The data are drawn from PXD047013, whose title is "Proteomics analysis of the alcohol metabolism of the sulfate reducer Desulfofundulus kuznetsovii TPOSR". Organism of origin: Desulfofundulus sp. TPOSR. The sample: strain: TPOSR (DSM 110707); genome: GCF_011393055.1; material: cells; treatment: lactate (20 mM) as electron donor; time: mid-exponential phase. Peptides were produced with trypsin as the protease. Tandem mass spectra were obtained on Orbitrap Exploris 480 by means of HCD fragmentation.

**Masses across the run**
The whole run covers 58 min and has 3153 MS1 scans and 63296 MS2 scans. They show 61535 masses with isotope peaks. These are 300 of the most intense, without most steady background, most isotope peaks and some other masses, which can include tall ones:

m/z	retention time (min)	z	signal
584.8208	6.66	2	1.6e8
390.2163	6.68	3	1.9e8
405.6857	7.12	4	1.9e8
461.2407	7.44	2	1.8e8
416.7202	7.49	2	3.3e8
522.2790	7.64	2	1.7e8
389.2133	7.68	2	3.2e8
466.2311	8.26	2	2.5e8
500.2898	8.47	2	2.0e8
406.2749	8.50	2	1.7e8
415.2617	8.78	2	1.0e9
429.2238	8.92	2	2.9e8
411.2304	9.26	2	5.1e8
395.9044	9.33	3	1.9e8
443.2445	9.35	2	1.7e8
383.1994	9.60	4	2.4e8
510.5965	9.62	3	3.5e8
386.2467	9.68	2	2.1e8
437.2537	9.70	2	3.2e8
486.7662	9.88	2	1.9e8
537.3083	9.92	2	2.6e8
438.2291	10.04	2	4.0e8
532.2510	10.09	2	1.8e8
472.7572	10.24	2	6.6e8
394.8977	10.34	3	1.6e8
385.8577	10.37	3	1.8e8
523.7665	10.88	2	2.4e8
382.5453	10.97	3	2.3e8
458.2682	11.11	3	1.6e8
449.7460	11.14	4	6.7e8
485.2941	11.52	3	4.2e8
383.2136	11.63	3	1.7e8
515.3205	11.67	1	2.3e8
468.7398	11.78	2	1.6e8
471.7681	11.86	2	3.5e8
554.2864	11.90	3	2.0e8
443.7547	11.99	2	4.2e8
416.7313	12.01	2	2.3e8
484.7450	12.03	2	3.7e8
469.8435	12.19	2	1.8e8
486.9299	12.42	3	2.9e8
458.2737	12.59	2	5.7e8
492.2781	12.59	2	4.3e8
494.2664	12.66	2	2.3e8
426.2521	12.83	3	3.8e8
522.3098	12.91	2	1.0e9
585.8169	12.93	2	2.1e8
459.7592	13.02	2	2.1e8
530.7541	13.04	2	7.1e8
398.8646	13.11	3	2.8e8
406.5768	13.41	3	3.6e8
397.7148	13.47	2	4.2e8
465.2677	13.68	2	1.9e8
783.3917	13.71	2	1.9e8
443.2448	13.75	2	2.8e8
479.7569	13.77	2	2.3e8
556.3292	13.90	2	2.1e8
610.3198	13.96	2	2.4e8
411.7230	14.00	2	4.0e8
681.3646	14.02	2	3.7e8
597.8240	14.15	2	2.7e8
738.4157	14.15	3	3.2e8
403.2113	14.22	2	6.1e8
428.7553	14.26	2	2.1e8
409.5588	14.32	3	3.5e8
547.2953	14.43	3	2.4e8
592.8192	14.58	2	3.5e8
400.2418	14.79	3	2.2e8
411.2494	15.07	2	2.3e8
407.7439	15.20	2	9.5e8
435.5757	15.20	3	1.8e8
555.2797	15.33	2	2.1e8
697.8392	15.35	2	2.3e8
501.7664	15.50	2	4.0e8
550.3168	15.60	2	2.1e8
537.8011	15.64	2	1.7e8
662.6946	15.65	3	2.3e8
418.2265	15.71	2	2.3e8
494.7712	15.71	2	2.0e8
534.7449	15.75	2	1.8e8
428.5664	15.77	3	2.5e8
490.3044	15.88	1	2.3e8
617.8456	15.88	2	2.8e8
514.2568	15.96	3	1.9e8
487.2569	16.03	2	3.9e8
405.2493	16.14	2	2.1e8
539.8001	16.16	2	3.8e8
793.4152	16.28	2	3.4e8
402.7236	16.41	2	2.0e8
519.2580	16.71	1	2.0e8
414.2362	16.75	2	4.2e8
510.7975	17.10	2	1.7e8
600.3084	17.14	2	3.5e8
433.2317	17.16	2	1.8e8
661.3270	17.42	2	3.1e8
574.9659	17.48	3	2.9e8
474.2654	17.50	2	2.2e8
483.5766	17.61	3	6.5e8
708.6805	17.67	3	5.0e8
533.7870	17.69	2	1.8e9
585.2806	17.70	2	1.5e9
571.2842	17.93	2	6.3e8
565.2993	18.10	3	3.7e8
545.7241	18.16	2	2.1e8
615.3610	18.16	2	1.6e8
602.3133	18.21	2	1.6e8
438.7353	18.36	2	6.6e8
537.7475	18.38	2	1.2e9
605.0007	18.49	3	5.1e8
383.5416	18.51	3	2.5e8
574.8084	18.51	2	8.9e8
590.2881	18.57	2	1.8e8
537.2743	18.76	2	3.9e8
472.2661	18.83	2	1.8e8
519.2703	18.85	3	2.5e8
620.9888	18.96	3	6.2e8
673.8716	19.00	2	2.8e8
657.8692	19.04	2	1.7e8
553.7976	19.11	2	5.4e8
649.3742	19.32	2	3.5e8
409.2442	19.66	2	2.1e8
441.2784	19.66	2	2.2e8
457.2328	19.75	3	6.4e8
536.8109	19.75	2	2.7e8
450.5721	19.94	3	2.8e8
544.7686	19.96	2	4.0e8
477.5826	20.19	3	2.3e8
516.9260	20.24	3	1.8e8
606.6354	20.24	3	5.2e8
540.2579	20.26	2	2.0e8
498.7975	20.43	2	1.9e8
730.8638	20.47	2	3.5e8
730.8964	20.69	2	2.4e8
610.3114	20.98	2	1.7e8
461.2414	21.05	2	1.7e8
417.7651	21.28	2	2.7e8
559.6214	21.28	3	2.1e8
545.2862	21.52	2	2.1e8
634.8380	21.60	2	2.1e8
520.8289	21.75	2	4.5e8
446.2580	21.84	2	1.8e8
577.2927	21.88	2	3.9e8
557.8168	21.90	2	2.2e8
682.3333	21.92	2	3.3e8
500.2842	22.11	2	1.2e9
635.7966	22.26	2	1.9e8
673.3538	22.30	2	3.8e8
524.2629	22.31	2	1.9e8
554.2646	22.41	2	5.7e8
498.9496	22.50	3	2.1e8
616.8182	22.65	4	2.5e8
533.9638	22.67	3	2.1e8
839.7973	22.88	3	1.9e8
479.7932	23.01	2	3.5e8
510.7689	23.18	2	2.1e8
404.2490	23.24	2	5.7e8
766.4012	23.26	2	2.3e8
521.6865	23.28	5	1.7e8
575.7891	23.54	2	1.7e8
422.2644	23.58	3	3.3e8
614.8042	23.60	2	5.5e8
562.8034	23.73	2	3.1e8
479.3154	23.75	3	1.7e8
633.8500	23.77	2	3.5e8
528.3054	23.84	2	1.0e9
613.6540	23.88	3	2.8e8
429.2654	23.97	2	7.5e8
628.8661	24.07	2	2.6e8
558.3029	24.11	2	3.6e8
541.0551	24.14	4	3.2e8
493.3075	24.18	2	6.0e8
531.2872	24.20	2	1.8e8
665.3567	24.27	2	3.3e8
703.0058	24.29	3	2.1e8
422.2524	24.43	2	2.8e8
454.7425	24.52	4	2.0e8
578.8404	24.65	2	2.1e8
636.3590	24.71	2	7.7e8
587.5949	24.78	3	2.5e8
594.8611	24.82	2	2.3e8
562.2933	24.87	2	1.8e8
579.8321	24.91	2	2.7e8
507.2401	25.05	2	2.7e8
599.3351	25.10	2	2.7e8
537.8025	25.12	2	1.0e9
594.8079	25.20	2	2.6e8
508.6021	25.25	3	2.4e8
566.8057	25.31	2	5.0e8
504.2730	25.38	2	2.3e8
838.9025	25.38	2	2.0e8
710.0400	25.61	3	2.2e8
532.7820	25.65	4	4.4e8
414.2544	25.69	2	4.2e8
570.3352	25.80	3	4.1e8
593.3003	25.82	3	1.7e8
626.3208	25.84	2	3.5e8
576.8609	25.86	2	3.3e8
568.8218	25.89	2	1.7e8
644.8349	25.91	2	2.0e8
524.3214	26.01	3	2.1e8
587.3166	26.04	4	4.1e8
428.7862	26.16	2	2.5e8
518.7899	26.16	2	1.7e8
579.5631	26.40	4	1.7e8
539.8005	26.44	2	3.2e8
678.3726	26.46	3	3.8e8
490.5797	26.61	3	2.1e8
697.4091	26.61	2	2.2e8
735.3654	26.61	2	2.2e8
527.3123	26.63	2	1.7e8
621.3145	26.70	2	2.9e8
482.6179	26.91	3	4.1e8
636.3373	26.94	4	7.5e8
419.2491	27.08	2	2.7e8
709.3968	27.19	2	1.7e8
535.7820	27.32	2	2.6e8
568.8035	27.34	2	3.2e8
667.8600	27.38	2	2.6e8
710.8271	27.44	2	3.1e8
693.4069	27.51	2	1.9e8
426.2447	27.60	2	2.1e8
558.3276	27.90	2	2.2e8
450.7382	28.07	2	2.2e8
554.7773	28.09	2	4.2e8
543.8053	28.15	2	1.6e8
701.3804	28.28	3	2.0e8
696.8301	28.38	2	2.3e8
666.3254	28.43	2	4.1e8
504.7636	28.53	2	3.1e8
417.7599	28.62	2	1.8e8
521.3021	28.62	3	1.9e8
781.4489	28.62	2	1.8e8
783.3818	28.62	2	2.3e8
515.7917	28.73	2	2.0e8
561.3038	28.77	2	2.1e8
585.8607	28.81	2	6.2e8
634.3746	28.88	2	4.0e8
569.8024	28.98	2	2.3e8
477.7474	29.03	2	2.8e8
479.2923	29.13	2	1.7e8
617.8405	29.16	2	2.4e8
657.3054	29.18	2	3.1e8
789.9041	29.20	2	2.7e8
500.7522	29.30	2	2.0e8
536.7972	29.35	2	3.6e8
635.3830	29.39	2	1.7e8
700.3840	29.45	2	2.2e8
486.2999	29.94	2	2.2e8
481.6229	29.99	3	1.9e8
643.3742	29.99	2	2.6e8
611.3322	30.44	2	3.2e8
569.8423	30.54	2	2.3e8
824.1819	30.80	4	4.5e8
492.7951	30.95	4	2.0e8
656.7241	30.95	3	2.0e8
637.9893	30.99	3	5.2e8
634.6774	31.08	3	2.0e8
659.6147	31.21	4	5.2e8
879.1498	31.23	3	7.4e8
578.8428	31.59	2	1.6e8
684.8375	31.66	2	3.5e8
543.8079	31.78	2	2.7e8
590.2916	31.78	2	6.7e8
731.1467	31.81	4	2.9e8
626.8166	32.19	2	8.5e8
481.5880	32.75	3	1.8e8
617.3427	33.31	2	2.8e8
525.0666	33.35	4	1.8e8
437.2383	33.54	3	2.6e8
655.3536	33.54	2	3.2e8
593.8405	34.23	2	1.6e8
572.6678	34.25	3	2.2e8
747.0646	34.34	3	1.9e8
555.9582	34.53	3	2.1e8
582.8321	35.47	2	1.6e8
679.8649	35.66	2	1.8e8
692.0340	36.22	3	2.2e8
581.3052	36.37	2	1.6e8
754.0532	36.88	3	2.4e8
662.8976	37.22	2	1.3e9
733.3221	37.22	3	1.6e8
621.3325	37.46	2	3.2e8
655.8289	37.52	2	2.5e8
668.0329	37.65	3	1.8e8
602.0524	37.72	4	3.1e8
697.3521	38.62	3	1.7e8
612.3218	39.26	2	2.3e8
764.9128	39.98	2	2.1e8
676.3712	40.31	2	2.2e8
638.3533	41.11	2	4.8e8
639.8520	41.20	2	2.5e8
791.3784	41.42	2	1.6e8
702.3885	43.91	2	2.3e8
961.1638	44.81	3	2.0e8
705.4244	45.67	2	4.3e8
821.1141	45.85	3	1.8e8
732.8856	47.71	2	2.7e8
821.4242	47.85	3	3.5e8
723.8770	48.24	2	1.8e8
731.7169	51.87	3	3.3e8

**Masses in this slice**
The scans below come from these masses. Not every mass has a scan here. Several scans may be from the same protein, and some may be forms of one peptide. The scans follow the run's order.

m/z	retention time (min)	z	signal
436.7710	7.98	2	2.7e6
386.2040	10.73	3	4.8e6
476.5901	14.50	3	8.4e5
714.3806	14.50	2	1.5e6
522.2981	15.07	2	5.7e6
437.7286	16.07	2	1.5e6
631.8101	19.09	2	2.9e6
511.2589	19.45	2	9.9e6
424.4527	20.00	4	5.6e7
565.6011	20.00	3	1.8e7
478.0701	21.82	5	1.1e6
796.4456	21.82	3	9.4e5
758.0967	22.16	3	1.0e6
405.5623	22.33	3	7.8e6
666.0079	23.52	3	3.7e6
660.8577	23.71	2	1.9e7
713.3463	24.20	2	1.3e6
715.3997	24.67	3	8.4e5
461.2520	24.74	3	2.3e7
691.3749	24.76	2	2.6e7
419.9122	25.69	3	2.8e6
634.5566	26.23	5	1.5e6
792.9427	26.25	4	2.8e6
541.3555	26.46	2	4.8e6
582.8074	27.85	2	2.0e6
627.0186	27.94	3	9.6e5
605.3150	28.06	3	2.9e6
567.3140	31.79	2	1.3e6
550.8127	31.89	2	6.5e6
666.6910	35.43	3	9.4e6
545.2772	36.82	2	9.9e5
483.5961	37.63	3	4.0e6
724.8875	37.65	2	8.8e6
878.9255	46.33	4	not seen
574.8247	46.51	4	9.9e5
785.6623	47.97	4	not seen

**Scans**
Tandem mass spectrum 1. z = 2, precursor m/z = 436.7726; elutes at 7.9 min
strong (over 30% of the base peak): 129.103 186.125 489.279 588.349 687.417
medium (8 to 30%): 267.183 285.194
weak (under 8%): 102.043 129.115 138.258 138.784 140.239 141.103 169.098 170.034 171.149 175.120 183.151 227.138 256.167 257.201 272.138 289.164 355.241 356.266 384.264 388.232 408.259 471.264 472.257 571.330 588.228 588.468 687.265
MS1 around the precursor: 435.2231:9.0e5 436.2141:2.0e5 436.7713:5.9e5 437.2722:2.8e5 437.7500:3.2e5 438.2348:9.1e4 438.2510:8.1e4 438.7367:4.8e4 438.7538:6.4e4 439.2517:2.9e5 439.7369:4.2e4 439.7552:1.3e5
Suggested sequence: GKVVTVNR
P(correct): 0.99
Protein: SsrA-binding protein (smpB, A0A1M6C5Y5, Desulfofundulus thermosubterraneus)
Fragment ions:
ion	m/z
imm. R	129.115
b(2)-NH3	169.098
y(1)	175.120
b(2)	186.125
a(3)	257.201
b(3)-H2O	267.183
y(2)-NH3	272.138
b(3)	285.194
y(2)	289.164
a(4)	356.266
b(4)	384.264
y(3)	388.232
y(7)++	408.259
y(4)-NH3	472.257
y(4)	489.279
y(5)	588.349
y(6)	687.417

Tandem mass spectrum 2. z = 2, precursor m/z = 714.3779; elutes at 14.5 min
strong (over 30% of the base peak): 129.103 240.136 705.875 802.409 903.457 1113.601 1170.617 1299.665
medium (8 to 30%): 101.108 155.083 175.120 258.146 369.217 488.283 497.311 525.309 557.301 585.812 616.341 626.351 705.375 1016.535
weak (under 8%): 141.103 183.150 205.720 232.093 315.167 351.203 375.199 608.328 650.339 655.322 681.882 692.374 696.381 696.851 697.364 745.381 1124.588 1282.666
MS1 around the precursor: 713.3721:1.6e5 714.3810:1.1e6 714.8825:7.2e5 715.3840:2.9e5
Suggested sequence: KEGPITGEQIAER
P(correct): 0.90
Protein: CBS domain-containing protein (SAMN02745219_00019, A0A1M6A5Q1, Desulfofundulus thermosubterraneus)
Fragment ions:
ion	m/z
a(1)	101.108
internal GP	155.083
y(1)	175.120
b(2)-H2O	240.136
b(2)	258.146
b(3)	315.167
internal GPIT	369.217
y(3)	375.199
y(4)	488.283
a(5)	497.311
b(5)	525.309
y(10)++	557.301
y(11)++	585.812
b(6)-H2O	608.328
y(5)	616.341
b(6)	626.351
y(12)++	650.339
precursor-H2O++	705.375
precursor-NH3++	705.875
y(6)	745.381
y(7)	802.409
y(8)	903.457
y(9)	1016.535
y(10)	1113.601
b(11)	1124.588
y(11)	1170.617
y(12)	1299.665

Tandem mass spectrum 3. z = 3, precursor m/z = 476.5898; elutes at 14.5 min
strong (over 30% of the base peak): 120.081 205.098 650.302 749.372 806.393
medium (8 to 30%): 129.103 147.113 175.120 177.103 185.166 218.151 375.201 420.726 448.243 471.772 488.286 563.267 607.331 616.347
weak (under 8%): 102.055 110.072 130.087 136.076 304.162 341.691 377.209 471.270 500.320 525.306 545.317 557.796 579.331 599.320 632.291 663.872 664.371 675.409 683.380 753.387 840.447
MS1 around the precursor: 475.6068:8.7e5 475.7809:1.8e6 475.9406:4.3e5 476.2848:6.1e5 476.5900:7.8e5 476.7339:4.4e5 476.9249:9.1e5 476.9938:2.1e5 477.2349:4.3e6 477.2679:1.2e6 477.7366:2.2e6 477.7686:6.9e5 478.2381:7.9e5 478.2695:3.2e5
Same neutral mass as scan 2, at another charge and at about the same time. The peaks in common include scan 2's b(5), y(1), y(3), y(4) and y(5).
Suggested sequence: KEGPITGEQIAER
P(correct): 0.90
Protein: CBS domain-containing protein (SAMN02745219_00019, A0A1M6A5Q1, Desulfofundulus thermosubterraneus)
Fragment ions:
ion	m/z
imm. E	102.055
y(1)	175.120
y(2)	304.162
y(3)	375.201
y(4)	488.286
b(5)	525.306
y(5)-NH3	599.320
y(5)	616.347
b(7)	683.380

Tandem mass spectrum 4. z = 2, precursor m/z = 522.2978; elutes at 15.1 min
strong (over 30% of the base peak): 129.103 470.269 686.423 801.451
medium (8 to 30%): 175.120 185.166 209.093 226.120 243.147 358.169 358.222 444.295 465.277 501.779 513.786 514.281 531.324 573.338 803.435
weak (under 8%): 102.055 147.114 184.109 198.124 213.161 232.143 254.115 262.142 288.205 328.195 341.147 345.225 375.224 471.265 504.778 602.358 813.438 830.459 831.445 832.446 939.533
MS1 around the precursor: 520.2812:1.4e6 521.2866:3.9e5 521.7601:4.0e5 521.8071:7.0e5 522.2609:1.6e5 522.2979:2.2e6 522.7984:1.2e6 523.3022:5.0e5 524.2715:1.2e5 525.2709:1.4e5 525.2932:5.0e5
Suggested sequence: NKDLEVIGR
P(correct): 0.99
Protein: CBS domain-containing protein (SAMN02745219_00019, A0A1M6A5Q1, Desulfofundulus thermosubterraneus)
Fragment ions:
ion	m/z
imm. E	102.055
y(1)	175.120
internal VI-CO	185.166
internal VI	213.161
b(2)-NH3	226.120
y(2)	232.143
b(2)	243.147
b(3)-NH3	341.147
y(3)	345.225
y(4)	444.295
y(8)++	465.277
precursor-NH3++	513.786
y(5)	573.338
y(6)	686.423
y(7)	801.451

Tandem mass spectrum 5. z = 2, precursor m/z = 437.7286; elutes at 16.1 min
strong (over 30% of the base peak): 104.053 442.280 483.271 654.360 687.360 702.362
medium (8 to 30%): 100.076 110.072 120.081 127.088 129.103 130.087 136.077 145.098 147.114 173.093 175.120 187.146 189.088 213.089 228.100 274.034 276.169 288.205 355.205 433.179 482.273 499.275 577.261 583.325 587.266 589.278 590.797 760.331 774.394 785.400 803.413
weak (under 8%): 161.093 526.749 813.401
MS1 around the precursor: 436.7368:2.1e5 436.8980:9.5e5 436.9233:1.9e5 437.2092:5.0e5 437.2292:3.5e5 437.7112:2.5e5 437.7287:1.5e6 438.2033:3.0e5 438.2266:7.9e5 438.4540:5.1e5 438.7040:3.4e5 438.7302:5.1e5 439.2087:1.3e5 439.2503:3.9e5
Suggested sequence: ATLRPDMA
P(correct): 0.99
Protein: CBS domain-containing protein (SAMN02745219_00019, A0A1M6A5Q1, Desulfofundulus thermosubterraneus)
Fragment ions:
ion	m/z
imm. M	104.053
a(2)	145.098
b(2)	173.093
internal PD	213.089
y(4)	433.179
b(4)	442.280
internal LRPD	482.273
y(5)	589.278
b(6)	654.360
y(6)	702.362
b(7)	785.400
y(7)	803.413

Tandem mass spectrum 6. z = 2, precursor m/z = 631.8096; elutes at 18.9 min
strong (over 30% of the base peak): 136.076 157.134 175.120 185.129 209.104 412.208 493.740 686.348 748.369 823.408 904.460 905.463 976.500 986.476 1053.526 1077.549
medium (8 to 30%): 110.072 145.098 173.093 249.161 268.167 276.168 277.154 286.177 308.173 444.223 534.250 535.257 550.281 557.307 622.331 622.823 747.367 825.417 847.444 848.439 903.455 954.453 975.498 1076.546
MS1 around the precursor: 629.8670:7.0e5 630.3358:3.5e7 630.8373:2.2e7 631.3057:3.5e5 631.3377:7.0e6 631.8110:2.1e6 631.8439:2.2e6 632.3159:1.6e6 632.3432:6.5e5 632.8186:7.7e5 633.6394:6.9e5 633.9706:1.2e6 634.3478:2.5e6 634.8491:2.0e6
Suggested sequence: YLYHELGPDR
P(correct): 0.90
Protein: Heterodisulfide reductase (GFC01_12475, A0A6N7ISK2, Desulfofundulus thermobenzoicus)
Fragment ions:
ion	m/z
imm. H	110.072
imm. Y	136.076
y(1)	175.120
a(2)	249.161
internal LGP	268.167
b(2)	277.154
y(7)++	412.208
y(4)	444.223
y(8)++	493.740
y(9)++	550.281
y(5)	557.307
y(6)	686.348
y(7)	823.408
y(8)	986.476

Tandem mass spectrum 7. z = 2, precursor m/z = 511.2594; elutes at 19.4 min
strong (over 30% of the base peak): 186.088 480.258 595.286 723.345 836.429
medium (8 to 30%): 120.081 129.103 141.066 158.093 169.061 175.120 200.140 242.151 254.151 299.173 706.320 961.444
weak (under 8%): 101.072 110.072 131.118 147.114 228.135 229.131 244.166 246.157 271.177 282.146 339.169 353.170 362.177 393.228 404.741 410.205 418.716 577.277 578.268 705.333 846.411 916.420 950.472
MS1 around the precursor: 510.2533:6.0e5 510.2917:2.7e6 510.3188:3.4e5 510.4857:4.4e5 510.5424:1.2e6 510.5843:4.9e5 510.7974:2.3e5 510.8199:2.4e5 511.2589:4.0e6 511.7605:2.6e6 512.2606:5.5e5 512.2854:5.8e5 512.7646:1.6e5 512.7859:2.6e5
Suggested sequence: ANLQDSFAR
P(correct): 0.99
Protein: SsrA-binding protein (smpB, A0A1M6C5Y5, Desulfofundulus thermosubterraneus)
Fragment ions:
ion	m/z
imm. Q	101.072
imm. F	120.081
a(2)	158.093
b(2)-NH3	169.061
y(1)	175.120
b(2)	186.088
internal NL-CO	200.140
internal NL	228.135
y(2)-NH3	229.131
internal LQ	242.151
y(2)	246.157
a(3)	271.177
b(3)-NH3	282.146
b(3)	299.173
y(6)-H2O++	353.170
y(6)++	362.177
y(3)	393.228
b(4)-NH3	410.205
y(7)++	418.716
y(4)	480.258
y(5)-H2O	577.277
y(5)	595.286
y(6)-H2O	705.333
y(6)-NH3	706.320
y(6)	723.345
y(7)	836.429
y(8)	950.472

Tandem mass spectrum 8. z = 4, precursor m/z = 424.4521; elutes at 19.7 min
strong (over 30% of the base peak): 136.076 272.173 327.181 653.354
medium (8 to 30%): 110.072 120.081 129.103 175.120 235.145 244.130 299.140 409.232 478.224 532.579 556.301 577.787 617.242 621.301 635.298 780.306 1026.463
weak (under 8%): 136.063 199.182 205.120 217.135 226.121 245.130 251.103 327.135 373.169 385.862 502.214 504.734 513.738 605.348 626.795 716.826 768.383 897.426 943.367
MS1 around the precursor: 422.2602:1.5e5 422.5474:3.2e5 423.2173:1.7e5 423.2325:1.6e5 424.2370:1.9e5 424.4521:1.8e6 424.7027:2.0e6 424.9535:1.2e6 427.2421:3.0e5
Suggested sequence: VYYDKEEDPFHPR
P(correct): 0.99
Protein: Heterodisulfide reductase (GFC01_12475, A0A6N7ISK2, Desulfofundulus thermobenzoicus)
Fragment ions:
ion	m/z
imm. H	110.072
imm. F	120.081
imm. Y	136.076
y(1)	175.120
y(3)++	205.120
a(2)	235.145
internal DK	244.130
b(2)-H2O	245.130
y(2)	272.173
internal YY-CO	299.140
internal YY	327.135
y(5)++	327.181
y(3)	409.232
y(11)+++	478.224
internal DKEE	502.214
y(8)-H2O++	504.734
y(8)++	513.738
y(12)+++	532.579
y(4)	556.301
y(9)++	577.787
y(10)++	635.298
y(5)	653.354
y(11)++	716.826
y(6)	768.383
y(7)	897.426
y(8)	1026.463

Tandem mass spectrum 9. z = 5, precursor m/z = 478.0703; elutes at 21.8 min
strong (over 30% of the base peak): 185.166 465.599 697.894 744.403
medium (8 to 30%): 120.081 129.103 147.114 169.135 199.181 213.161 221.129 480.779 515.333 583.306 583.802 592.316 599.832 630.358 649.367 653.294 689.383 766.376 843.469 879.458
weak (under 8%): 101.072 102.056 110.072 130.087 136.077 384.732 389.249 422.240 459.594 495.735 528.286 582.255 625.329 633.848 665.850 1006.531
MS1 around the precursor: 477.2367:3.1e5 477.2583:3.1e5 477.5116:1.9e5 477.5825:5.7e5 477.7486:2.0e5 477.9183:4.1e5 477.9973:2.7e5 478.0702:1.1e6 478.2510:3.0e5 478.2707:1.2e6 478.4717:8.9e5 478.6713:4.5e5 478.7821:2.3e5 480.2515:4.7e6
Suggested sequence: LITHEVDALPVVRPVEGGDKNK
P(correct): 0.90
Protein: CBS domain-containing protein (SAMN02745219_00019, A0A1M6A5Q1, Desulfofundulus thermosubterraneus)
Fragment ions:
ion	m/z
imm. E	102.056
imm. H	110.072
y(1)-H2O	129.103
y(1)-NH3	130.087
y(1)	147.114
a(2)	199.181
y(3)	389.249
y(13)+++	465.599
y(11)++	599.832
y(12)++	649.367
y(13)-NH3++	689.383
y(13)++	697.894
b(8)	879.458

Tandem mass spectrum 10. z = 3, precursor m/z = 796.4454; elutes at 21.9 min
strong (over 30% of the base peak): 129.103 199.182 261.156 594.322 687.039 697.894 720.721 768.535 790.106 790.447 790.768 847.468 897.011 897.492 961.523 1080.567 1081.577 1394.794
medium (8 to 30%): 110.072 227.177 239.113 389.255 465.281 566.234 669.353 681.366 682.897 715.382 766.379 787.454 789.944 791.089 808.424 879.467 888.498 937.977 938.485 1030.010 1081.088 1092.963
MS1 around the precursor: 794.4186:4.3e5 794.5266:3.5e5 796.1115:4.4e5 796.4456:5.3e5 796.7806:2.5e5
Suggested sequence: LITHEVDALPVVRPVEGGDKNK isolated at M+1
P(correct): 0.90
Protein: CBS domain-containing protein (SAMN02745219_00019, A0A1M6A5Q1, Desulfofundulus thermosubterraneus)
Fragment ions:
ion	m/z
imm. H	110.072
y(1)-H2O	129.103
a(2)	199.182
b(2)	227.177
internal TH	239.113
y(2)	261.156
y(3)	389.255
b(4)	465.281
b(5)	594.322
y(19)+++	687.039
y(13)++	697.894
y(20)+++	720.721
y(15)++	789.944
precursor-H2O+++	790.106
precursor-NH3+++	790.447
b(7)	808.424
y(16)++	847.468
b(8)	879.467
y(17)-NH3++	888.498
y(17)++	897.011
y(18)++	961.523
y(20)++	1080.567
y(10)-H2O	1081.577
y(13)	1394.794

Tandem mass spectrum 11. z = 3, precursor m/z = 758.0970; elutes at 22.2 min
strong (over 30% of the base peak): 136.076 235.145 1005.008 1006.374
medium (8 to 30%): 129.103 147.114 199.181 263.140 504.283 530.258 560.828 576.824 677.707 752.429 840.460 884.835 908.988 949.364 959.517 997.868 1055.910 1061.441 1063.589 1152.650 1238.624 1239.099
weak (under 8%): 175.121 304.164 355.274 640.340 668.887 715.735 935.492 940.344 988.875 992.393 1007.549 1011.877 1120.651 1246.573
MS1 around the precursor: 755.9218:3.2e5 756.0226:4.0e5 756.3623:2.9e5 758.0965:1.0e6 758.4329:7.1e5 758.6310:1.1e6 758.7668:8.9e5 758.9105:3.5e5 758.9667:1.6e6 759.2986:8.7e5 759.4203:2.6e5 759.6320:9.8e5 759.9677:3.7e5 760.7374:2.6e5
Suggested sequence: KLITHEVDALPVVRPVEGGDK
P(correct): 0.90
Protein: CBS domain-containing protein (SAMN02745219_00019, A0A1M6A5Q1, Desulfofundulus thermosubterraneus)
Fragment ions:
ion	m/z
y(1)-H2O	129.103
y(1)	147.114
b(3)	355.274
b(9)++	504.283
b(10)++	560.828
y(11)++	576.824
y(13)++	668.887
y(19)+++	677.707
precursor-NH3+++	752.429
y(16)++	840.460
y(17)++	908.988
y(18)++	959.517
b(9)	1007.549
b(20)++	1063.589
b(10)	1120.651
y(11)	1152.650

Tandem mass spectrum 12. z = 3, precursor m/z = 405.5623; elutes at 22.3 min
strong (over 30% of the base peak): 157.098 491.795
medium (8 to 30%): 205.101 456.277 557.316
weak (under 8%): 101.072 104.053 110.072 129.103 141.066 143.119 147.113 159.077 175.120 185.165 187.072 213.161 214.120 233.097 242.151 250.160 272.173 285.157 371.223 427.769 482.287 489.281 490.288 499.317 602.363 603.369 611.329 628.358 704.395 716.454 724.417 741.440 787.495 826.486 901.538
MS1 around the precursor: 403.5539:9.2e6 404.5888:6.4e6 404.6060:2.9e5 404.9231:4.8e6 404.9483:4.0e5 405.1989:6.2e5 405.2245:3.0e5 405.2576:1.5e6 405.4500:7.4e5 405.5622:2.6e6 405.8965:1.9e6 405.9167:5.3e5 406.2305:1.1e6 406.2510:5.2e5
Suggested sequence: TMAGLLEARPR
P(correct): 0.99
Protein: CBS domain-containing protein (SAMN02745219_00019, A0A1M6A5Q1, Desulfofundulus thermosubterraneus)
Fragment ions:
ion	m/z
imm. M	104.053
y(1)	175.120
a(2)	205.101
b(2)	233.097
internal AGL	242.151
y(4)++	250.160
y(2)	272.173
y(6)++	371.223
y(7)++	427.769
y(8)++	456.277
y(4)-NH3	482.287
y(9)++	491.795
y(4)	499.317
y(10)++	557.316
y(5)-NH3	611.329
y(5)	628.358
y(6)-NH3	724.417
y(6)	741.440

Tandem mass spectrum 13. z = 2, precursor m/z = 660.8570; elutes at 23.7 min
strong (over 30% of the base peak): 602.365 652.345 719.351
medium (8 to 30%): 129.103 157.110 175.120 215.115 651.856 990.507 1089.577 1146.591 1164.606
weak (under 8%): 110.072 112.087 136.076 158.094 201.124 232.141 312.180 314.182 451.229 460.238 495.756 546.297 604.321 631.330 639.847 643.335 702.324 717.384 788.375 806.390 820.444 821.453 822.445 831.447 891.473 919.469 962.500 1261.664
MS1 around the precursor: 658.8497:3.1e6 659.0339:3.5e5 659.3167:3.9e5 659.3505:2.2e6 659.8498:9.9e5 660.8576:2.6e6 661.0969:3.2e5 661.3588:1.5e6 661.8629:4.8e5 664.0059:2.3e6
Suggested sequence: RGYNIDSLAVGR
P(correct): 0.99
Protein: Acetolactate synthase small subunit (SAMN02745219_01103, A0A1M6E5A2, Desulfofundulus thermosubterraneus)
Fragment ions:
ion	m/z
imm. R-NH3	112.087
imm. Y	136.076
y(1)-H2O	157.110
y(1)-NH3	158.094
y(1)	175.120
internal SL	201.124
y(2)-NH3	215.115
y(2)	232.141
y(3)-NH3	314.182
b(8)-H2O++	451.229
b(8)++	460.238
b(9)++	495.756
y(6)	602.365
b(5)	604.321
precursor-H2O++	651.856
precursor-NH3++	652.345
b(6)-NH3	702.324
b(6)	719.351
b(7)-H2O	788.375
b(7)	806.390
a(8)	891.473
b(8)	919.469
b(9)	990.507
b(10)	1089.577
b(11)	1146.591
y(11)	1164.606

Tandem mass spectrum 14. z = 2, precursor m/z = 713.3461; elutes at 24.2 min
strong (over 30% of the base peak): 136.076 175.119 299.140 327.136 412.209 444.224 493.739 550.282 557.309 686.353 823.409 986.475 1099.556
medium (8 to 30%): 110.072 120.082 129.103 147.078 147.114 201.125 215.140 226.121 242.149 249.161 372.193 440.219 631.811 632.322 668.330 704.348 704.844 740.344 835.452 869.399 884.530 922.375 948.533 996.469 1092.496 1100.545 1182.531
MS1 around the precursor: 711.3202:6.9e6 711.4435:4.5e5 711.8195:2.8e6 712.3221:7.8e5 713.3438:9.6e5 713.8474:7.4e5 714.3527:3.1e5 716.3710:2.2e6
Against scan 6, this peptide measures about 163.07 Da heavier. Recurring here: scan 6's y(4), y(5), y(6), y(7), y(7)++, y(8), y(8)++ and y(9)++. Shifted by that mass: that scan's b(2) to 440.219 (b(3) here).
Suggested sequence: YYLYHELGPDR
P(correct): 0.99
Protein: Heterodisulfide reductase (GFC01_12475, A0A6N7ISK2, Desulfofundulus thermobenzoicus)
Fragment ions:
ion	m/z
imm. H	110.072
imm. Y	136.076
y(1)	175.119
a(2)	299.140
b(2)	327.136
y(7)++	412.209
b(3)	440.219
y(4)	444.224
y(8)++	493.739
y(9)++	550.282
y(5)	557.309
y(10)++	631.811
y(6)-H2O	668.330
y(6)	686.353
precursor-H2O++	704.348
precursor-NH3++	704.844
b(5)	740.344
y(7)	823.409
b(6)	869.399
y(8)	986.475
y(9)	1099.556

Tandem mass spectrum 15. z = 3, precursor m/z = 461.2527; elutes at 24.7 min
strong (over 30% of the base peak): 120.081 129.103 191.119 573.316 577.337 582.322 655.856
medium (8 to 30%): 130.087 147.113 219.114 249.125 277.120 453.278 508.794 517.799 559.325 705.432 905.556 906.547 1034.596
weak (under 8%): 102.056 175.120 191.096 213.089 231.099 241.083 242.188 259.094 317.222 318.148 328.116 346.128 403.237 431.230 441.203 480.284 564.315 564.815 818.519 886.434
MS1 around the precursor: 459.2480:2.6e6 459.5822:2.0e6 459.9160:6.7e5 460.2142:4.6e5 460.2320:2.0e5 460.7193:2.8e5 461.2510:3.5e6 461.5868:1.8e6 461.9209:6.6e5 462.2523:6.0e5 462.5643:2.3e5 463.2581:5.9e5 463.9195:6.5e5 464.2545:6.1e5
Suggested sequence: AFEESLKPYGIK
P(correct): 0.99
Protein: Acetolactate synthase small subunit (SAMN02745219_01103, A0A1M6E5A2, Desulfofundulus thermosubterraneus)
Fragment ions:
ion	m/z
imm. E	102.056
imm. F	120.081
y(1)-H2O	129.103
y(1)-NH3	130.087
y(1)	147.113
a(2)	191.119
b(2)	219.114
internal EE-CO	231.099
internal EE-H2O	241.083
y(2)-H2O	242.188
internal FE-CO	249.125
internal EE	259.094
internal FE	277.120
y(3)	317.222
internal PYG	318.148
internal EES-H2O	328.116
internal EES	346.128
internal PYGI	431.230
y(8)++	453.278
y(4)	480.284
y(9)-H2O++	508.794
y(9)++	517.799
y(10)-H2O++	573.316
y(5)	577.337
y(10)++	582.322
y(11)++	655.856
y(6)	705.432
y(7)	818.519
y(8)	905.556
y(9)	1034.596

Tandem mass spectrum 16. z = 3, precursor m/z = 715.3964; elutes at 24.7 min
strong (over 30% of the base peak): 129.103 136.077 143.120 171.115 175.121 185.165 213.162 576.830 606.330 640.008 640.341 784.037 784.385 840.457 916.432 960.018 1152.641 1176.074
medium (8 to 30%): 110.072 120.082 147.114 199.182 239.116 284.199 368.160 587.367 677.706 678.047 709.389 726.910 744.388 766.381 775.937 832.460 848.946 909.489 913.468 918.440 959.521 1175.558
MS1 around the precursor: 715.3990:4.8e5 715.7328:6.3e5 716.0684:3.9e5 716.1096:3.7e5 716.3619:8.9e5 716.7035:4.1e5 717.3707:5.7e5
Against scan 11, this peptide measures about 128.10 Da lighter. Shared peaks include scan 11's y(1), y(11), y(11)++, y(16)++, y(18)++ and y(19)+++.
Suggested sequence: LITHEVDALPVVRPVEGGDK
P(correct): 0.90
Protein: CBS domain-containing protein (SAMN02745219_00019, A0A1M6A5Q1, Desulfofundulus thermosubterraneus)
Fragment ions:
ion	m/z
imm. H	110.072
y(1)-H2O	129.103
y(1)	147.114
a(2)	199.182
internal THE	368.160
y(11)++	576.830
y(17)+++	606.330
y(18)+++	640.008
y(18)+++ 13C	640.341
y(19)+++	677.706
y(19)+++ 13C	678.047
precursor-H2O+++	709.389
y(15)++	775.937
y(16)++	840.457
y(18)++	959.521
y(18)++ 13C	960.018
y(11)	1152.641

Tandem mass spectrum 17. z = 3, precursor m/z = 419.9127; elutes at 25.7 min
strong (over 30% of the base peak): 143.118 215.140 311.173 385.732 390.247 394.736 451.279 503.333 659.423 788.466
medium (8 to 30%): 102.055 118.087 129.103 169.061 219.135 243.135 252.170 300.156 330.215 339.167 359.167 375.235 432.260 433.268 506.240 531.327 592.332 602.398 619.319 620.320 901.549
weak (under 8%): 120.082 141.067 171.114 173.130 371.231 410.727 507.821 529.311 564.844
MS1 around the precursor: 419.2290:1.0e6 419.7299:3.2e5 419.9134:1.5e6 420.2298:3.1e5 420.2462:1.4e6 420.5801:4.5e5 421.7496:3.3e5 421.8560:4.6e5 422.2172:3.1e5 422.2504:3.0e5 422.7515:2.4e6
Suggested sequence: EGGILEGVISRK
P(correct): 0.99
Protein: CBS domain-containing protein (SAMN02745219_00019, A0A1M6A5Q1, Desulfofundulus thermosubterraneus)
Fragment ions:
ion	m/z
a(1)	102.055
y(1)-H2O	129.103
internal GI-CO	143.118
b(2)-H2O	169.061
internal GI	171.114
internal LE-CO	215.140
internal LE	243.135
y(4)++	252.170
internal LEG	300.156
y(6)++	330.215
b(4)-H2O	339.167
y(7)-H2O++	385.732
y(3)	390.247
y(7)++	394.736
y(8)++	451.279
y(4)	503.333
y(9)++	507.821
y(11)++	564.844
y(5)	602.398
y(6)	659.423
y(7)	788.466
y(8)	901.549

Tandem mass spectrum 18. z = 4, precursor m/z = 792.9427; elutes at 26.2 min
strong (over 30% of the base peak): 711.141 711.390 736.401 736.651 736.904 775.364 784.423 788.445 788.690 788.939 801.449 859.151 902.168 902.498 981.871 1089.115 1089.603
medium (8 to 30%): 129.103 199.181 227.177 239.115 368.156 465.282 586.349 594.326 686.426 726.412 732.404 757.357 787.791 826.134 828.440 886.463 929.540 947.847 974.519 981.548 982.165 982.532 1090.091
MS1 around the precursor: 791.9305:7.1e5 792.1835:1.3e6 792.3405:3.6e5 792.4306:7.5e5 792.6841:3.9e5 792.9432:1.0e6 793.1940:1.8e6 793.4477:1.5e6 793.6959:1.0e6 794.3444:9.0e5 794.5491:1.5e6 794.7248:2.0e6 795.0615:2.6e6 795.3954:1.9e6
Compared with scan 9, the neutral mass is about 782.43 Da heavier. Shifted by that mass, divided by the ion's charge: that scan's y(1) to 929.540 (y(8) here), y(13)++ to 1089.115 (y(20)++ here), y(13)+++ to 726.412 (y(20)+++ here).
Suggested sequence: LITHEVDALPVVRPVEGGDKNKDLEVIGR
P(correct): 0.90
Protein: CBS domain-containing protein (SAMN02745219_00019, A0A1M6A5Q1, Desulfofundulus thermosubterraneus)
Fragment ions:
ion	m/z
a(2)	199.181
b(2)	227.177
internal TH	239.115
internal THE	368.156
b(4)	465.282
y(10)++	586.349
b(5)	594.326
y(6)	686.426
y(26)++++	711.141
y(26)++++ 13C	711.390
y(20)+++	726.412
y(27)++++	736.401
y(27)++++ 13C	736.651
y(27)++++ 13C2	736.904
y(7)-NH3	784.423
y(22)+++	787.791
precursor-H2O++++	788.445
precursor-NH3++++	788.690
precursor-NH3++++ 13C	788.939
y(7)	801.449
y(23)+++	826.134
b(23)+++	828.440
y(24)+++	859.151
y(25)+++	902.168
y(25)+++ 13C	902.498
y(8)	929.540
y(26)+++	947.847
b(9)-H2O	974.519
y(27)+++	981.548
y(18)-NH3++	982.532
y(20)++	1089.115
b(10)	1089.603

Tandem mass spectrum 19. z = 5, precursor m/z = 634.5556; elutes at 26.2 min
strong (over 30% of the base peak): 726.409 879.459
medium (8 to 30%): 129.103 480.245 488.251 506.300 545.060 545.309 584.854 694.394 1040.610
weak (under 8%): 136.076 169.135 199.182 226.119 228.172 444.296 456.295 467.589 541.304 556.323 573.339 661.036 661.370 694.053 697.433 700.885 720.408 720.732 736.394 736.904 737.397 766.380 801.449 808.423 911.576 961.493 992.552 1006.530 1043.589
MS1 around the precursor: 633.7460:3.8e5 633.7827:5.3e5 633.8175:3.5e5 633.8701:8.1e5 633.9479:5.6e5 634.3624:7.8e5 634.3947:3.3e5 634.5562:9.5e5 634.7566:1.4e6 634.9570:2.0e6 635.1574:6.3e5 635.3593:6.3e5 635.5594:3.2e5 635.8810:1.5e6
Compared with scan 4, the neutral mass is about 2125.16 Da heavier. The peaks in common include that scan's y(4), y(5) and y(7).
Suggested sequence: LITHEVDALPVVRPVEGGDKNKDLEVIGR
P(correct): 0.90
Protein: CBS domain-containing protein (SAMN02745219_00019, A0A1M6A5Q1, Desulfofundulus thermosubterraneus)
Fragment ions:
ion	m/z
a(2)	199.182
y(4)	444.296
y(13)+++	467.589
b(10)++	545.309
y(5)	573.339
y(18)+++	661.036
y(18)+++ 13C	661.370
y(19)+++	694.053
y(13)++	700.885
y(20)+++	726.409
y(7)	801.449
b(7)	808.423
b(8)	879.459
b(9)	992.552
y(9)	1043.589

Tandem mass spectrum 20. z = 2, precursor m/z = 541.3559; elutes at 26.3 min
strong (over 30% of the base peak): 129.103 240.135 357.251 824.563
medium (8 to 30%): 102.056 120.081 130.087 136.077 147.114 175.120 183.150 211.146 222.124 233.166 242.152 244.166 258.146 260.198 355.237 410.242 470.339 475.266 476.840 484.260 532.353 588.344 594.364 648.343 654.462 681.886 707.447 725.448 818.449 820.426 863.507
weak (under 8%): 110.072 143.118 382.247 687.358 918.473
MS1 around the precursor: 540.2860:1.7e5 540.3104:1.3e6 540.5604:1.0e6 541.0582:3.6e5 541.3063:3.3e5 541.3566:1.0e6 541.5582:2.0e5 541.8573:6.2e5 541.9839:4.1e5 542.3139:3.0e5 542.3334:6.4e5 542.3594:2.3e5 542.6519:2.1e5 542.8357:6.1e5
Suggested sequence: EKGLALIPLK
P(correct): 0.99
Protein: SsrA-binding protein (smpB, A0A1M6C5Y5, Desulfofundulus thermosubterraneus)
Fragment ions:
ion	m/z
a(1)	102.056
y(1)-H2O	129.103
y(1)-NH3	130.087
y(1)	147.114
internal IP-CO	183.150
internal IP	211.146
b(2)-H2O	240.135
internal GLA	242.152
b(2)	258.146
y(2)	260.198
internal GLAL	355.237
y(3)	357.251
b(4)-H2O	410.242
y(4)	470.339
y(9)++	476.840
precursor-H2O++	532.353
b(6)-H2O	594.364
y(6)	654.462
b(7)-H2O	707.447
b(7)	725.448
y(8)	824.563

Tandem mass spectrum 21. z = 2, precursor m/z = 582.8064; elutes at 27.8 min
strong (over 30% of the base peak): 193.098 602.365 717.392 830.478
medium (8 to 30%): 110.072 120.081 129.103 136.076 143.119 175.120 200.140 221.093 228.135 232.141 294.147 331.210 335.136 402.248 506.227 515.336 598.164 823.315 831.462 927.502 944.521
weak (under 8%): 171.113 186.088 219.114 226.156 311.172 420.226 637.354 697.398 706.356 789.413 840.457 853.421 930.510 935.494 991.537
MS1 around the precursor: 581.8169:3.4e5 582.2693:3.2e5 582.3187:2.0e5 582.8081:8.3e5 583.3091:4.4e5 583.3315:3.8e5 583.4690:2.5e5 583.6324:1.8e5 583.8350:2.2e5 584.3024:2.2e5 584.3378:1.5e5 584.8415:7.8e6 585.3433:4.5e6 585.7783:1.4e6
Compared with scan 13, the neutral mass is about 156.10 Da lighter. The peaks in common include that scan's y(1), y(2) and y(6).
Suggested sequence: GYNIDSLAVGR
P(correct): 0.99
Protein: Acetolactate synthase small subunit (SAMN02745219_01103, A0A1M6E5A2, Desulfofundulus thermosubterraneus)
Fragment ions:
ion	m/z
imm. Y	136.076
internal AV-CO	143.119
internal AV	171.113
y(1)	175.120
a(2)	193.098
internal NI-CO	200.140
b(2)	221.093
internal NI	228.135
y(2)	232.141
y(3)	331.210
b(3)	335.136
y(4)	402.248
internal YNID	506.227
y(5)	515.336
y(6)	602.365
y(7)	717.392
y(8)	830.478
y(9)-NH3	927.502
y(9)	944.521

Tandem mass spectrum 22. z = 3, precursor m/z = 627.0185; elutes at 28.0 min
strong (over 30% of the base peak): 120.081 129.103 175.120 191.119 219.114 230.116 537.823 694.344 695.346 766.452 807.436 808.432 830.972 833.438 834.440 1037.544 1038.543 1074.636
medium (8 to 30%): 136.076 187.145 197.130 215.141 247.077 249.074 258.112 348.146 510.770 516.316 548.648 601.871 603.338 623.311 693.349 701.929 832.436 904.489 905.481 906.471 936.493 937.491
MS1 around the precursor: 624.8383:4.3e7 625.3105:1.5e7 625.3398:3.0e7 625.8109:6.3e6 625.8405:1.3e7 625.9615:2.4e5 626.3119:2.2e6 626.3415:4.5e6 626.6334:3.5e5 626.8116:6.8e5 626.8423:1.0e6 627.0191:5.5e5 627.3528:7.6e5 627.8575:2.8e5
Against scan 15, the neutral mass is about 497.30 Da heavier. Recurring here: that scan's b(2). Shifted by that mass, divided by the ion's charge: that scan's y(5) to 1074.636 (y(9) here), y(8)++ to 701.929 (y(12)++ here), y(9)++ to 766.452 (y(13)++ here), y(10)++ to 830.972 (y(14)++ here).
Suggested sequence: AFEESLKPYGIKELVR
P(correct): 0.99
Protein: Acetolactate synthase small subunit (SAMN02745219_01103, A0A1M6E5A2, Desulfofundulus thermosubterraneus)
Fragment ions:
ion	m/z
imm. F	120.081
imm. Y	136.076
y(1)	175.120
a(2)	191.119
b(2)	219.114
y(4)	516.316
y(9)++	537.823
y(10)++	601.871
y(15)+++	603.338
y(12)++	701.929
y(13)++	766.452
y(14)++	830.972
y(9)	1074.636

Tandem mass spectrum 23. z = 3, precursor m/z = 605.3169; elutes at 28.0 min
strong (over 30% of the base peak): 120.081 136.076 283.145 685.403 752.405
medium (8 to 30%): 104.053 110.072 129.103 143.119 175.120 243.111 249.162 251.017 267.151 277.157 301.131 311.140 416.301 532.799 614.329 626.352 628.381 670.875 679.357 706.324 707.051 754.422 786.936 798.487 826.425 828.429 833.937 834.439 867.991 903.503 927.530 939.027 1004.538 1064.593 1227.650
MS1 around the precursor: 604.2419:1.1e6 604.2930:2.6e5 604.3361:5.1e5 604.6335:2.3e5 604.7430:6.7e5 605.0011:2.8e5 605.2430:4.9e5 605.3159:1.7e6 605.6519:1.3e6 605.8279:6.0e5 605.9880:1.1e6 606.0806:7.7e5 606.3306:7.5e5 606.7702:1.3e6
Suggested sequence: FYYLYHELGPDRIK
P(correct): 0.99
Protein: Heterodisulfide reductase (GFC01_12475, A0A6N7ISK2, Desulfofundulus thermobenzoicus)
Fragment ions:
ion	m/z
imm. H	110.072
imm. F	120.081
y(1)-H2O	129.103
imm. Y	136.076
internal YL-CO	249.162
internal YL	277.157
a(2)	283.145
internal YH	301.131
b(2)	311.140
y(3)	416.301
y(9)++	532.799
y(10)++	614.329
y(5)	628.381
y(11)++	670.875
y(6)	685.403
y(12)++	752.405
y(7)	798.487
y(13)++	833.937
y(13)++ 13C	834.439
y(8)	927.530
y(9)	1064.593
y(10)	1227.650

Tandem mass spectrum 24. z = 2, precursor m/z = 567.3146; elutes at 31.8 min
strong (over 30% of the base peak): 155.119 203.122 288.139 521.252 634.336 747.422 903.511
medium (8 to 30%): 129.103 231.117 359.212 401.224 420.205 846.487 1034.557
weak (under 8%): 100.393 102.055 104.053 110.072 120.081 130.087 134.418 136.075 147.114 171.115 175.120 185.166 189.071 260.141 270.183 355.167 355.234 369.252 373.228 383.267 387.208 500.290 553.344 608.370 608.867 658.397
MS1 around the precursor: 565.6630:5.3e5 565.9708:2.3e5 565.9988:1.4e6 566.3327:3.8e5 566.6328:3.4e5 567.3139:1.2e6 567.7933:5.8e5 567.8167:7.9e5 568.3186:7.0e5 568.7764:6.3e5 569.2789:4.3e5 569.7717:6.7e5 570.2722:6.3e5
Suggested sequence: VMGVLLTGMGR
P(correct): 0.99
Protein: Protein-glutamate methylesterase/protein-glutamine glutaminase (cheB, A0A1M6K171, Desulfofundulus thermosubterraneus)
Fragment ions:
ion	m/z
imm. M	104.053
y(1)	175.120
internal MG	189.071
a(2)	203.122
b(2)	231.117
a(3)	260.141
internal GVL	270.183
b(3)	288.139
a(4)	359.212
internal GVLL	383.267
b(4)	387.208
internal MGVL	401.224
y(4)	420.205
b(5)	500.290
y(5)	521.252
y(6)	634.336
y(7)	747.422
y(8)	846.487
y(9)	903.511
y(10)	1034.557

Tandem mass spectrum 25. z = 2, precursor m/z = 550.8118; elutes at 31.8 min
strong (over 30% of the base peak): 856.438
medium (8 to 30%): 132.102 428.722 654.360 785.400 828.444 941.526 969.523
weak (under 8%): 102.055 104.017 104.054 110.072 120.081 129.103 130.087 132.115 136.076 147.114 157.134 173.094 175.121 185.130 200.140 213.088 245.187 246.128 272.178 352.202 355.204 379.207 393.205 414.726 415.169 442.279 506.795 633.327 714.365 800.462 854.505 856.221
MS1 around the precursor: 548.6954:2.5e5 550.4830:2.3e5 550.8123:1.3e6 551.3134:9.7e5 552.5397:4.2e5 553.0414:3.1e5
Against scan 5, the neutral mass is about 226.17 Da heavier. Shared peaks include that scan's b(2), b(4), b(6) and b(7).
Suggested sequence: ATLRPDMAIL
P(correct): 0.99
Protein: CBS domain-containing protein (SAMN02745219_00019, A0A1M6A5Q1, Desulfofundulus thermosubterraneus)
Fragment ions:
ion	m/z
imm. M	104.054
y(1)	132.102
internal AI-CO	157.134
b(2)	173.094
internal AI	185.130
internal PD	213.088
y(2)	245.187
b(7)++	393.205
internal PDMA	415.169
b(8)++	428.722
b(4)	442.279
b(6)	654.360
b(7)	785.400
a(8)	828.444
b(8)	856.438
a(9)	941.526
b(9)	969.523

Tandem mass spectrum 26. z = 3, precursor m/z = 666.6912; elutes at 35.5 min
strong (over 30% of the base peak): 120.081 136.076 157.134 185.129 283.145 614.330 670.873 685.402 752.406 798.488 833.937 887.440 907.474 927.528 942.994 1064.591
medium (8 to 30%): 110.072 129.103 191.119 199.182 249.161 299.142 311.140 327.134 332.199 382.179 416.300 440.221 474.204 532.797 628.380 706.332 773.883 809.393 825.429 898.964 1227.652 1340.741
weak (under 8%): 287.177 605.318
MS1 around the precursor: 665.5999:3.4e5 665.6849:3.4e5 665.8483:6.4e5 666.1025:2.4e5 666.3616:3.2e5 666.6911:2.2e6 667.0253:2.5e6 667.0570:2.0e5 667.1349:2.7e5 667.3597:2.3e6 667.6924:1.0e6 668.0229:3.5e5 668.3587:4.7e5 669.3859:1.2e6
Against scan 23, the neutral mass is about 184.12 Da heavier. The peaks in common include that scan's y(8), y(9), y(9)++, y(10), y(10)++, y(11)++, y(12)++ and y(13)++.
Suggested sequence: LAFYYLYHELGPDRIK
P(correct): 0.99
Protein: Heterodisulfide reductase (GFC01_12475, A0A6N7ISK2, Desulfofundulus thermobenzoicus)
Fragment ions:
ion	m/z
imm. H	110.072
imm. F	120.081
y(1)-H2O	129.103
imm. Y	136.076
a(2)	157.134
b(2)	185.129
internal FY-CO	283.145
internal YY-CO	299.142
internal FY	311.140
internal YY	327.134
b(3)	332.199
internal AFY	382.179
y(3)	416.300
internal YYL	440.221
internal FYY	474.204
y(9)++	532.797
y(14)+++	605.318
y(10)++	614.330
y(5)	628.380
y(11)++	670.873
y(6)	685.402
y(12)++	752.406
y(7)	798.488
y(13)-NH3++	825.429
y(13)++	833.937
y(14)-NH3++	898.964
y(14)++	907.474
y(8)	927.528
y(15)++	942.994
y(9)	1064.591
y(10)	1227.652
y(11)	1340.741

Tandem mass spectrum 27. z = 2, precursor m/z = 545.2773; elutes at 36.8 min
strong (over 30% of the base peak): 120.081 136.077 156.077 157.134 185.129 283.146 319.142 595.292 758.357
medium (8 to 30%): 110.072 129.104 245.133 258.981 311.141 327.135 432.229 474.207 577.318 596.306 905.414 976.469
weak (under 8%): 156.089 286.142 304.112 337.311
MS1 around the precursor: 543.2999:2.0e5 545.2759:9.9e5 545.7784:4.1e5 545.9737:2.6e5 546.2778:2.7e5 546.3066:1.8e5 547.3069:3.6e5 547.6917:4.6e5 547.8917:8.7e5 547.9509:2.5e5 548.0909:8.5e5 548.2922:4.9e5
Relative to scan 26, the neutral mass is about 908.51 Da lighter. Recurring here: that scan's b(2). Shifted by that mass: scan 26's y(9) to 156.077 (y(1) here), y(10) to 319.142 (y(2) here), y(11) to 432.229 (y(3) here).
Suggested sequence: LAFYYLYH
P(correct): 0.99
Protein: Heterodisulfide reductase (GFC01_12475, A0A6N7ISK2, Desulfofundulus thermobenzoicus)
Fragment ions:
ion	m/z
imm. H	110.072
imm. F	120.081
imm. Y	136.077
y(1)	156.077
a(2)	157.134
b(2)	185.129
internal FY-CO	283.146
internal FY	311.141
y(2)	319.142
internal YY	327.135
y(3)	432.229
internal FYY	474.207
y(4)	595.292
y(5)	758.357
y(6)	905.414
y(7)	976.469

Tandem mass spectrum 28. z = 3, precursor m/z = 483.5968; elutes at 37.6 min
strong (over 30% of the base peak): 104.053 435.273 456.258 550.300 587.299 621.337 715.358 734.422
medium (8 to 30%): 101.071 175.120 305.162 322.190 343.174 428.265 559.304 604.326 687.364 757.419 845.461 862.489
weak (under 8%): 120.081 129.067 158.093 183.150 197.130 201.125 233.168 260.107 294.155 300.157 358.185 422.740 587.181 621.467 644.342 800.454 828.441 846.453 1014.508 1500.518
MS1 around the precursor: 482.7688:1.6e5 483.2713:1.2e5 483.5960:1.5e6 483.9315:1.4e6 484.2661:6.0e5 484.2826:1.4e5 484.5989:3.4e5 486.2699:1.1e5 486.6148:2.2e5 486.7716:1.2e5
Suggested sequence: RGEIMQIADIFR
P(correct): 0.99
Protein: Acetolactate synthase small subunit (SAMN02745219_01103, A0A1M6E5A2, Desulfofundulus thermosubterraneus)
Fragment ions:
ion	m/z
imm. Q	101.071
imm. M	104.053
imm. F	120.081
y(1)-NH3	158.093
y(1)	175.120
internal MQ	260.107
b(5)++	294.155
internal GEI	300.157
y(2)-NH3	305.162
y(2)	322.190
b(3)	343.174
b(6)++	358.185
y(7)-H2O++	422.740
a(4)	428.265
y(3)	435.273
b(4)	456.258
y(4)	550.300
a(5)	559.304
b(5)	587.299
y(5)	621.337
a(6)	687.364
b(6)	715.358
y(6)	734.422
b(7)	828.441
y(7)-NH3	845.461
y(7)	862.489
b(9)	1014.508

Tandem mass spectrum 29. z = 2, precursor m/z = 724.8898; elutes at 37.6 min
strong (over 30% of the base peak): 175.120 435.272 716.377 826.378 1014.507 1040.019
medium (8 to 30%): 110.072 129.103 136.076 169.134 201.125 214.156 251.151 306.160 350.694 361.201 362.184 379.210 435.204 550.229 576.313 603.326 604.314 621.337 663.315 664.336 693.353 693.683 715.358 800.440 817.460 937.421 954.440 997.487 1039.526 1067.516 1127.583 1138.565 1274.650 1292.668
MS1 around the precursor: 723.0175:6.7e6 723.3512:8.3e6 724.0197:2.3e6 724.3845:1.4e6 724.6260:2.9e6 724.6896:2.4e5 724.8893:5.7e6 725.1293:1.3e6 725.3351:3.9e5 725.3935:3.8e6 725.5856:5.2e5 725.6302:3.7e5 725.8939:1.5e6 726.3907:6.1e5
Same neutral mass as scan 28, at another charge and at about the same time. Shared peaks include that scan's b(6), b(9), y(1), y(3) and y(5).
Suggested sequence: RGEIMQIADIFR
P(correct): 0.99
Protein: Acetolactate synthase small subunit (SAMN02745219_01103, A0A1M6E5A2, Desulfofundulus thermosubterraneus)
Fragment ions:
ion	m/z
y(1)	175.120
y(3)	435.272
y(5)-H2O	603.326
y(5)-NH3	604.314
y(5)	621.337
b(6)	715.358
precursor-NH3++	716.377
b(9)-NH3	997.487
b(9)	1014.507
b(10)	1127.583
b(11)	1274.650
y(11)	1292.668

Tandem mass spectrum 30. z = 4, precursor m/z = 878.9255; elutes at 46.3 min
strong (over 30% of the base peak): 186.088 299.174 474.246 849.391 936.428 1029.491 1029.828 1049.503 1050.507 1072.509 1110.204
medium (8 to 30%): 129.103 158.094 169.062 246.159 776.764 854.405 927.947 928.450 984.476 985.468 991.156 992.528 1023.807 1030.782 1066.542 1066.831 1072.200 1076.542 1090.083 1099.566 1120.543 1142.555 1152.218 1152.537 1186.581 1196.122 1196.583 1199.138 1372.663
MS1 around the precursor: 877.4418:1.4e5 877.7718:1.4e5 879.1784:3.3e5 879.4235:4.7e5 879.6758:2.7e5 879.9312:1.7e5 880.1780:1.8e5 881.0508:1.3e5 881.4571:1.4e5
Suggested sequence: ANLQDSFARVENAELFLYNMHISPYDQGNR
P(correct): 0.90
Protein: SsrA-binding protein (smpB, A0A1M6C5Y5, Desulfofundulus thermosubterraneus)
Fragment ions:
ion	m/z
a(2)	158.094
b(2)-NH3	169.062
b(2)	186.088
b(3)	299.174
y(4)	474.246
y(7)	849.391
y(14)++	854.405
y(15)++	927.947
y(15)++ 13C	928.450
y(8)	936.428
y(16)++	984.476
y(25)+++	991.156
y(26)+++	1029.491
y(26)+++ 13C	1029.828
y(9)	1049.503
y(9) 13C	1050.507
y(27)+++	1072.200
y(10)	1186.581
b(24)-NH3++	1372.663

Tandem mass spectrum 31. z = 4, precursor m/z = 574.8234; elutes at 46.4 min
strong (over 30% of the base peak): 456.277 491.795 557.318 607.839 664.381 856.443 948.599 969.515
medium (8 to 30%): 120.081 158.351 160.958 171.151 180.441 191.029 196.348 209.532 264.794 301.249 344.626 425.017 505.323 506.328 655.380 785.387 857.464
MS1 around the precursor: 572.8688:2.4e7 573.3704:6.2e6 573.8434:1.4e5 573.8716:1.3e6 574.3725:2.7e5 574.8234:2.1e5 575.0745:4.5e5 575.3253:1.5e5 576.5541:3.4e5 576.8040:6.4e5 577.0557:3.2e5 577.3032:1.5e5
Relative to scan 12, this peptide measures about 1081.60 Da heavier. Shared peaks include that scan's y(8)++, y(9)++ and y(10)++.
Suggested sequence: ATLRPDMAILTMAGLLEARPR
P(correct): 0.90
Protein: CBS domain-containing protein (SAMN02745219_00019, A0A1M6A5Q1, Desulfofundulus thermosubterraneus)
Fragment ions:
ion	m/z
y(8)++	456.277
y(9)++	491.795
y(10)++	557.318
y(11)++	607.839
y(12)-H2O++	655.380
y(12)++	664.381
b(7)	785.387
b(8)	856.443
b(9)	969.515

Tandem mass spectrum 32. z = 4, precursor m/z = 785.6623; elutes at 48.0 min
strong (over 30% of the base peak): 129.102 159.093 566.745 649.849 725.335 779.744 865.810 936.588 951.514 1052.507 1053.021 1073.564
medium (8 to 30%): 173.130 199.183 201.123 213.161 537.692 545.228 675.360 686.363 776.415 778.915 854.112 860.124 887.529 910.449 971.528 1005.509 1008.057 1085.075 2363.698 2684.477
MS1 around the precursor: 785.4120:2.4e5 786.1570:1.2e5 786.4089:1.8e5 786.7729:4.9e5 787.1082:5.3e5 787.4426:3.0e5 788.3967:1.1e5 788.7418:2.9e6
Suggested sequence: none found

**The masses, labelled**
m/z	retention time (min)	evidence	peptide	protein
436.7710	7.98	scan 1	GKVVTVNR	smpB
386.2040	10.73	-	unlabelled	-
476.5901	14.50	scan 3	KEGPITGEQIAER	CBS domain-containing protein (A0A1M6A5Q1)
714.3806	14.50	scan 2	KEGPITGEQIAER	CBS domain-containing protein (A0A1M6A5Q1)
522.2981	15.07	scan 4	NKDLEVIGR	CBS domain-containing protein (A0A1M6A5Q1)
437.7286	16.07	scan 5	ATLRPDMA	CBS domain-containing protein (A0A1M6A5Q1)
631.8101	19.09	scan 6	YLYHELGPDR	Heterodisulfide reductase (A0A6N7ISK2)
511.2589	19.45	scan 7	ANLQDSFAR	smpB
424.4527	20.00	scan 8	VYYDKEEDPFHPR	Heterodisulfide reductase (A0A6N7ISK2)
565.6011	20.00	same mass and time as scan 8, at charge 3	VYYDKEEDPFHPR	Heterodisulfide reductase (A0A6N7ISK2)
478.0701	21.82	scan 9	LITHEVDALPVVRPVEGGDKNK	CBS domain-containing protein (A0A1M6A5Q1)
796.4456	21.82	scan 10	LITHEVDALPVVRPVEGGDKNK isolated at M+1	CBS domain-containing protein (A0A1M6A5Q1)
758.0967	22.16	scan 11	KLITHEVDALPVVRPVEGGDK	CBS domain-containing protein (A0A1M6A5Q1)
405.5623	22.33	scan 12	TMAGLLEARPR	CBS domain-containing protein (A0A1M6A5Q1)
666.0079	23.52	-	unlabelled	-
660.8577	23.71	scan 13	RGYNIDSLAVGR	Acetolactate synthase small subunit (A0A1M6E5A2)
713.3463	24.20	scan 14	YYLYHELGPDR	Heterodisulfide reductase (A0A6N7ISK2)
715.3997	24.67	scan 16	LITHEVDALPVVRPVEGGDK	CBS domain-containing protein (A0A1M6A5Q1)
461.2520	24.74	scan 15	AFEESLKPYGIK	Acetolactate synthase small subunit (A0A1M6E5A2)
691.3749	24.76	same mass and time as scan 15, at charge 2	AFEESLKPYGIK	Acetolactate synthase small subunit (A0A1M6E5A2)
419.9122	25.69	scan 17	EGGILEGVISRK	CBS domain-containing protein (A0A1M6A5Q1)
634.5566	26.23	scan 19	LITHEVDALPVVRPVEGGDKNKDLEVIGR	CBS domain-containing protein (A0A1M6A5Q1)
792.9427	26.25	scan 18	LITHEVDALPVVRPVEGGDKNKDLEVIGR	CBS domain-containing protein (A0A1M6A5Q1)
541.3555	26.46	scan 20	EKGLALIPLK	smpB
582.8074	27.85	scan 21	GYNIDSLAVGR	Acetolactate synthase small subunit (A0A1M6E5A2)
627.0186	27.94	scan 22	AFEESLKPYGIKELVR	Acetolactate synthase small subunit (A0A1M6E5A2)
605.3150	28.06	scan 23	FYYLYHELGPDRIK	Heterodisulfide reductase (A0A6N7ISK2)
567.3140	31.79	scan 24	VMGVLLTGMGR	cheB
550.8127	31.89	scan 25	ATLRPDMAIL	CBS domain-containing protein (A0A1M6A5Q1)
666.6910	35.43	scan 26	LAFYYLYHELGPDRIK	Heterodisulfide reductase (A0A6N7ISK2)
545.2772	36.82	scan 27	LAFYYLYH	Heterodisulfide reductase (A0A6N7ISK2)
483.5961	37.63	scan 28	RGEIMQIADIFR	Acetolactate synthase small subunit (A0A1M6E5A2)
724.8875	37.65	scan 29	RGEIMQIADIFR	Acetolactate synthase small subunit (A0A1M6E5A2)
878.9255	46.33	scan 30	ANLQDSFARVENAELFLYNMHISPYDQGNR	smpB
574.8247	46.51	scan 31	ATLRPDMAILTMAGLLEARPR	CBS domain-containing protein (A0A1M6A5Q1)
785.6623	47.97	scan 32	unlabelled	-

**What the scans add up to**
- Scans 1, 7, 20 and 30: 4 peptides of SsrA-binding protein (smpB, A0A1M6C5Y5, Desulfofundulus thermosubterraneus). These scans cover residues 3-10, 41-70 and 97-106 of its 151 residues.
- Scans 2, 3, 4, 5, 9, 10, 11, 12, 16, 17, 18, 19, 25 and 31: 11 peptides of CBS domain-containing protein (SAMN02745219_00019, A0A1M6A5Q1, Desulfofundulus thermosubterraneus). These scans cover residues 16-28, 34-54, 113-124 and 166-195 of its 212 residues.
- Scans 6, 8, 14, 23, 26 and 27: 6 peptides of Heterodisulfide reductase (GFC01_12475, A0A6N7ISK2, Desulfofundulus thermobenzoicus). These scans cover residues 121-136 and 162-174 of its 296 residues.
- Scans 13, 15, 21, 22, 28 and 29: 5 peptides of Acetolactate synthase small subunit (SAMN02745219_01103, A0A1M6E5A2, Desulfofundulus thermosubterraneus). These scans cover residues 26-37, 98-109 and 133-148 of its 172 residues.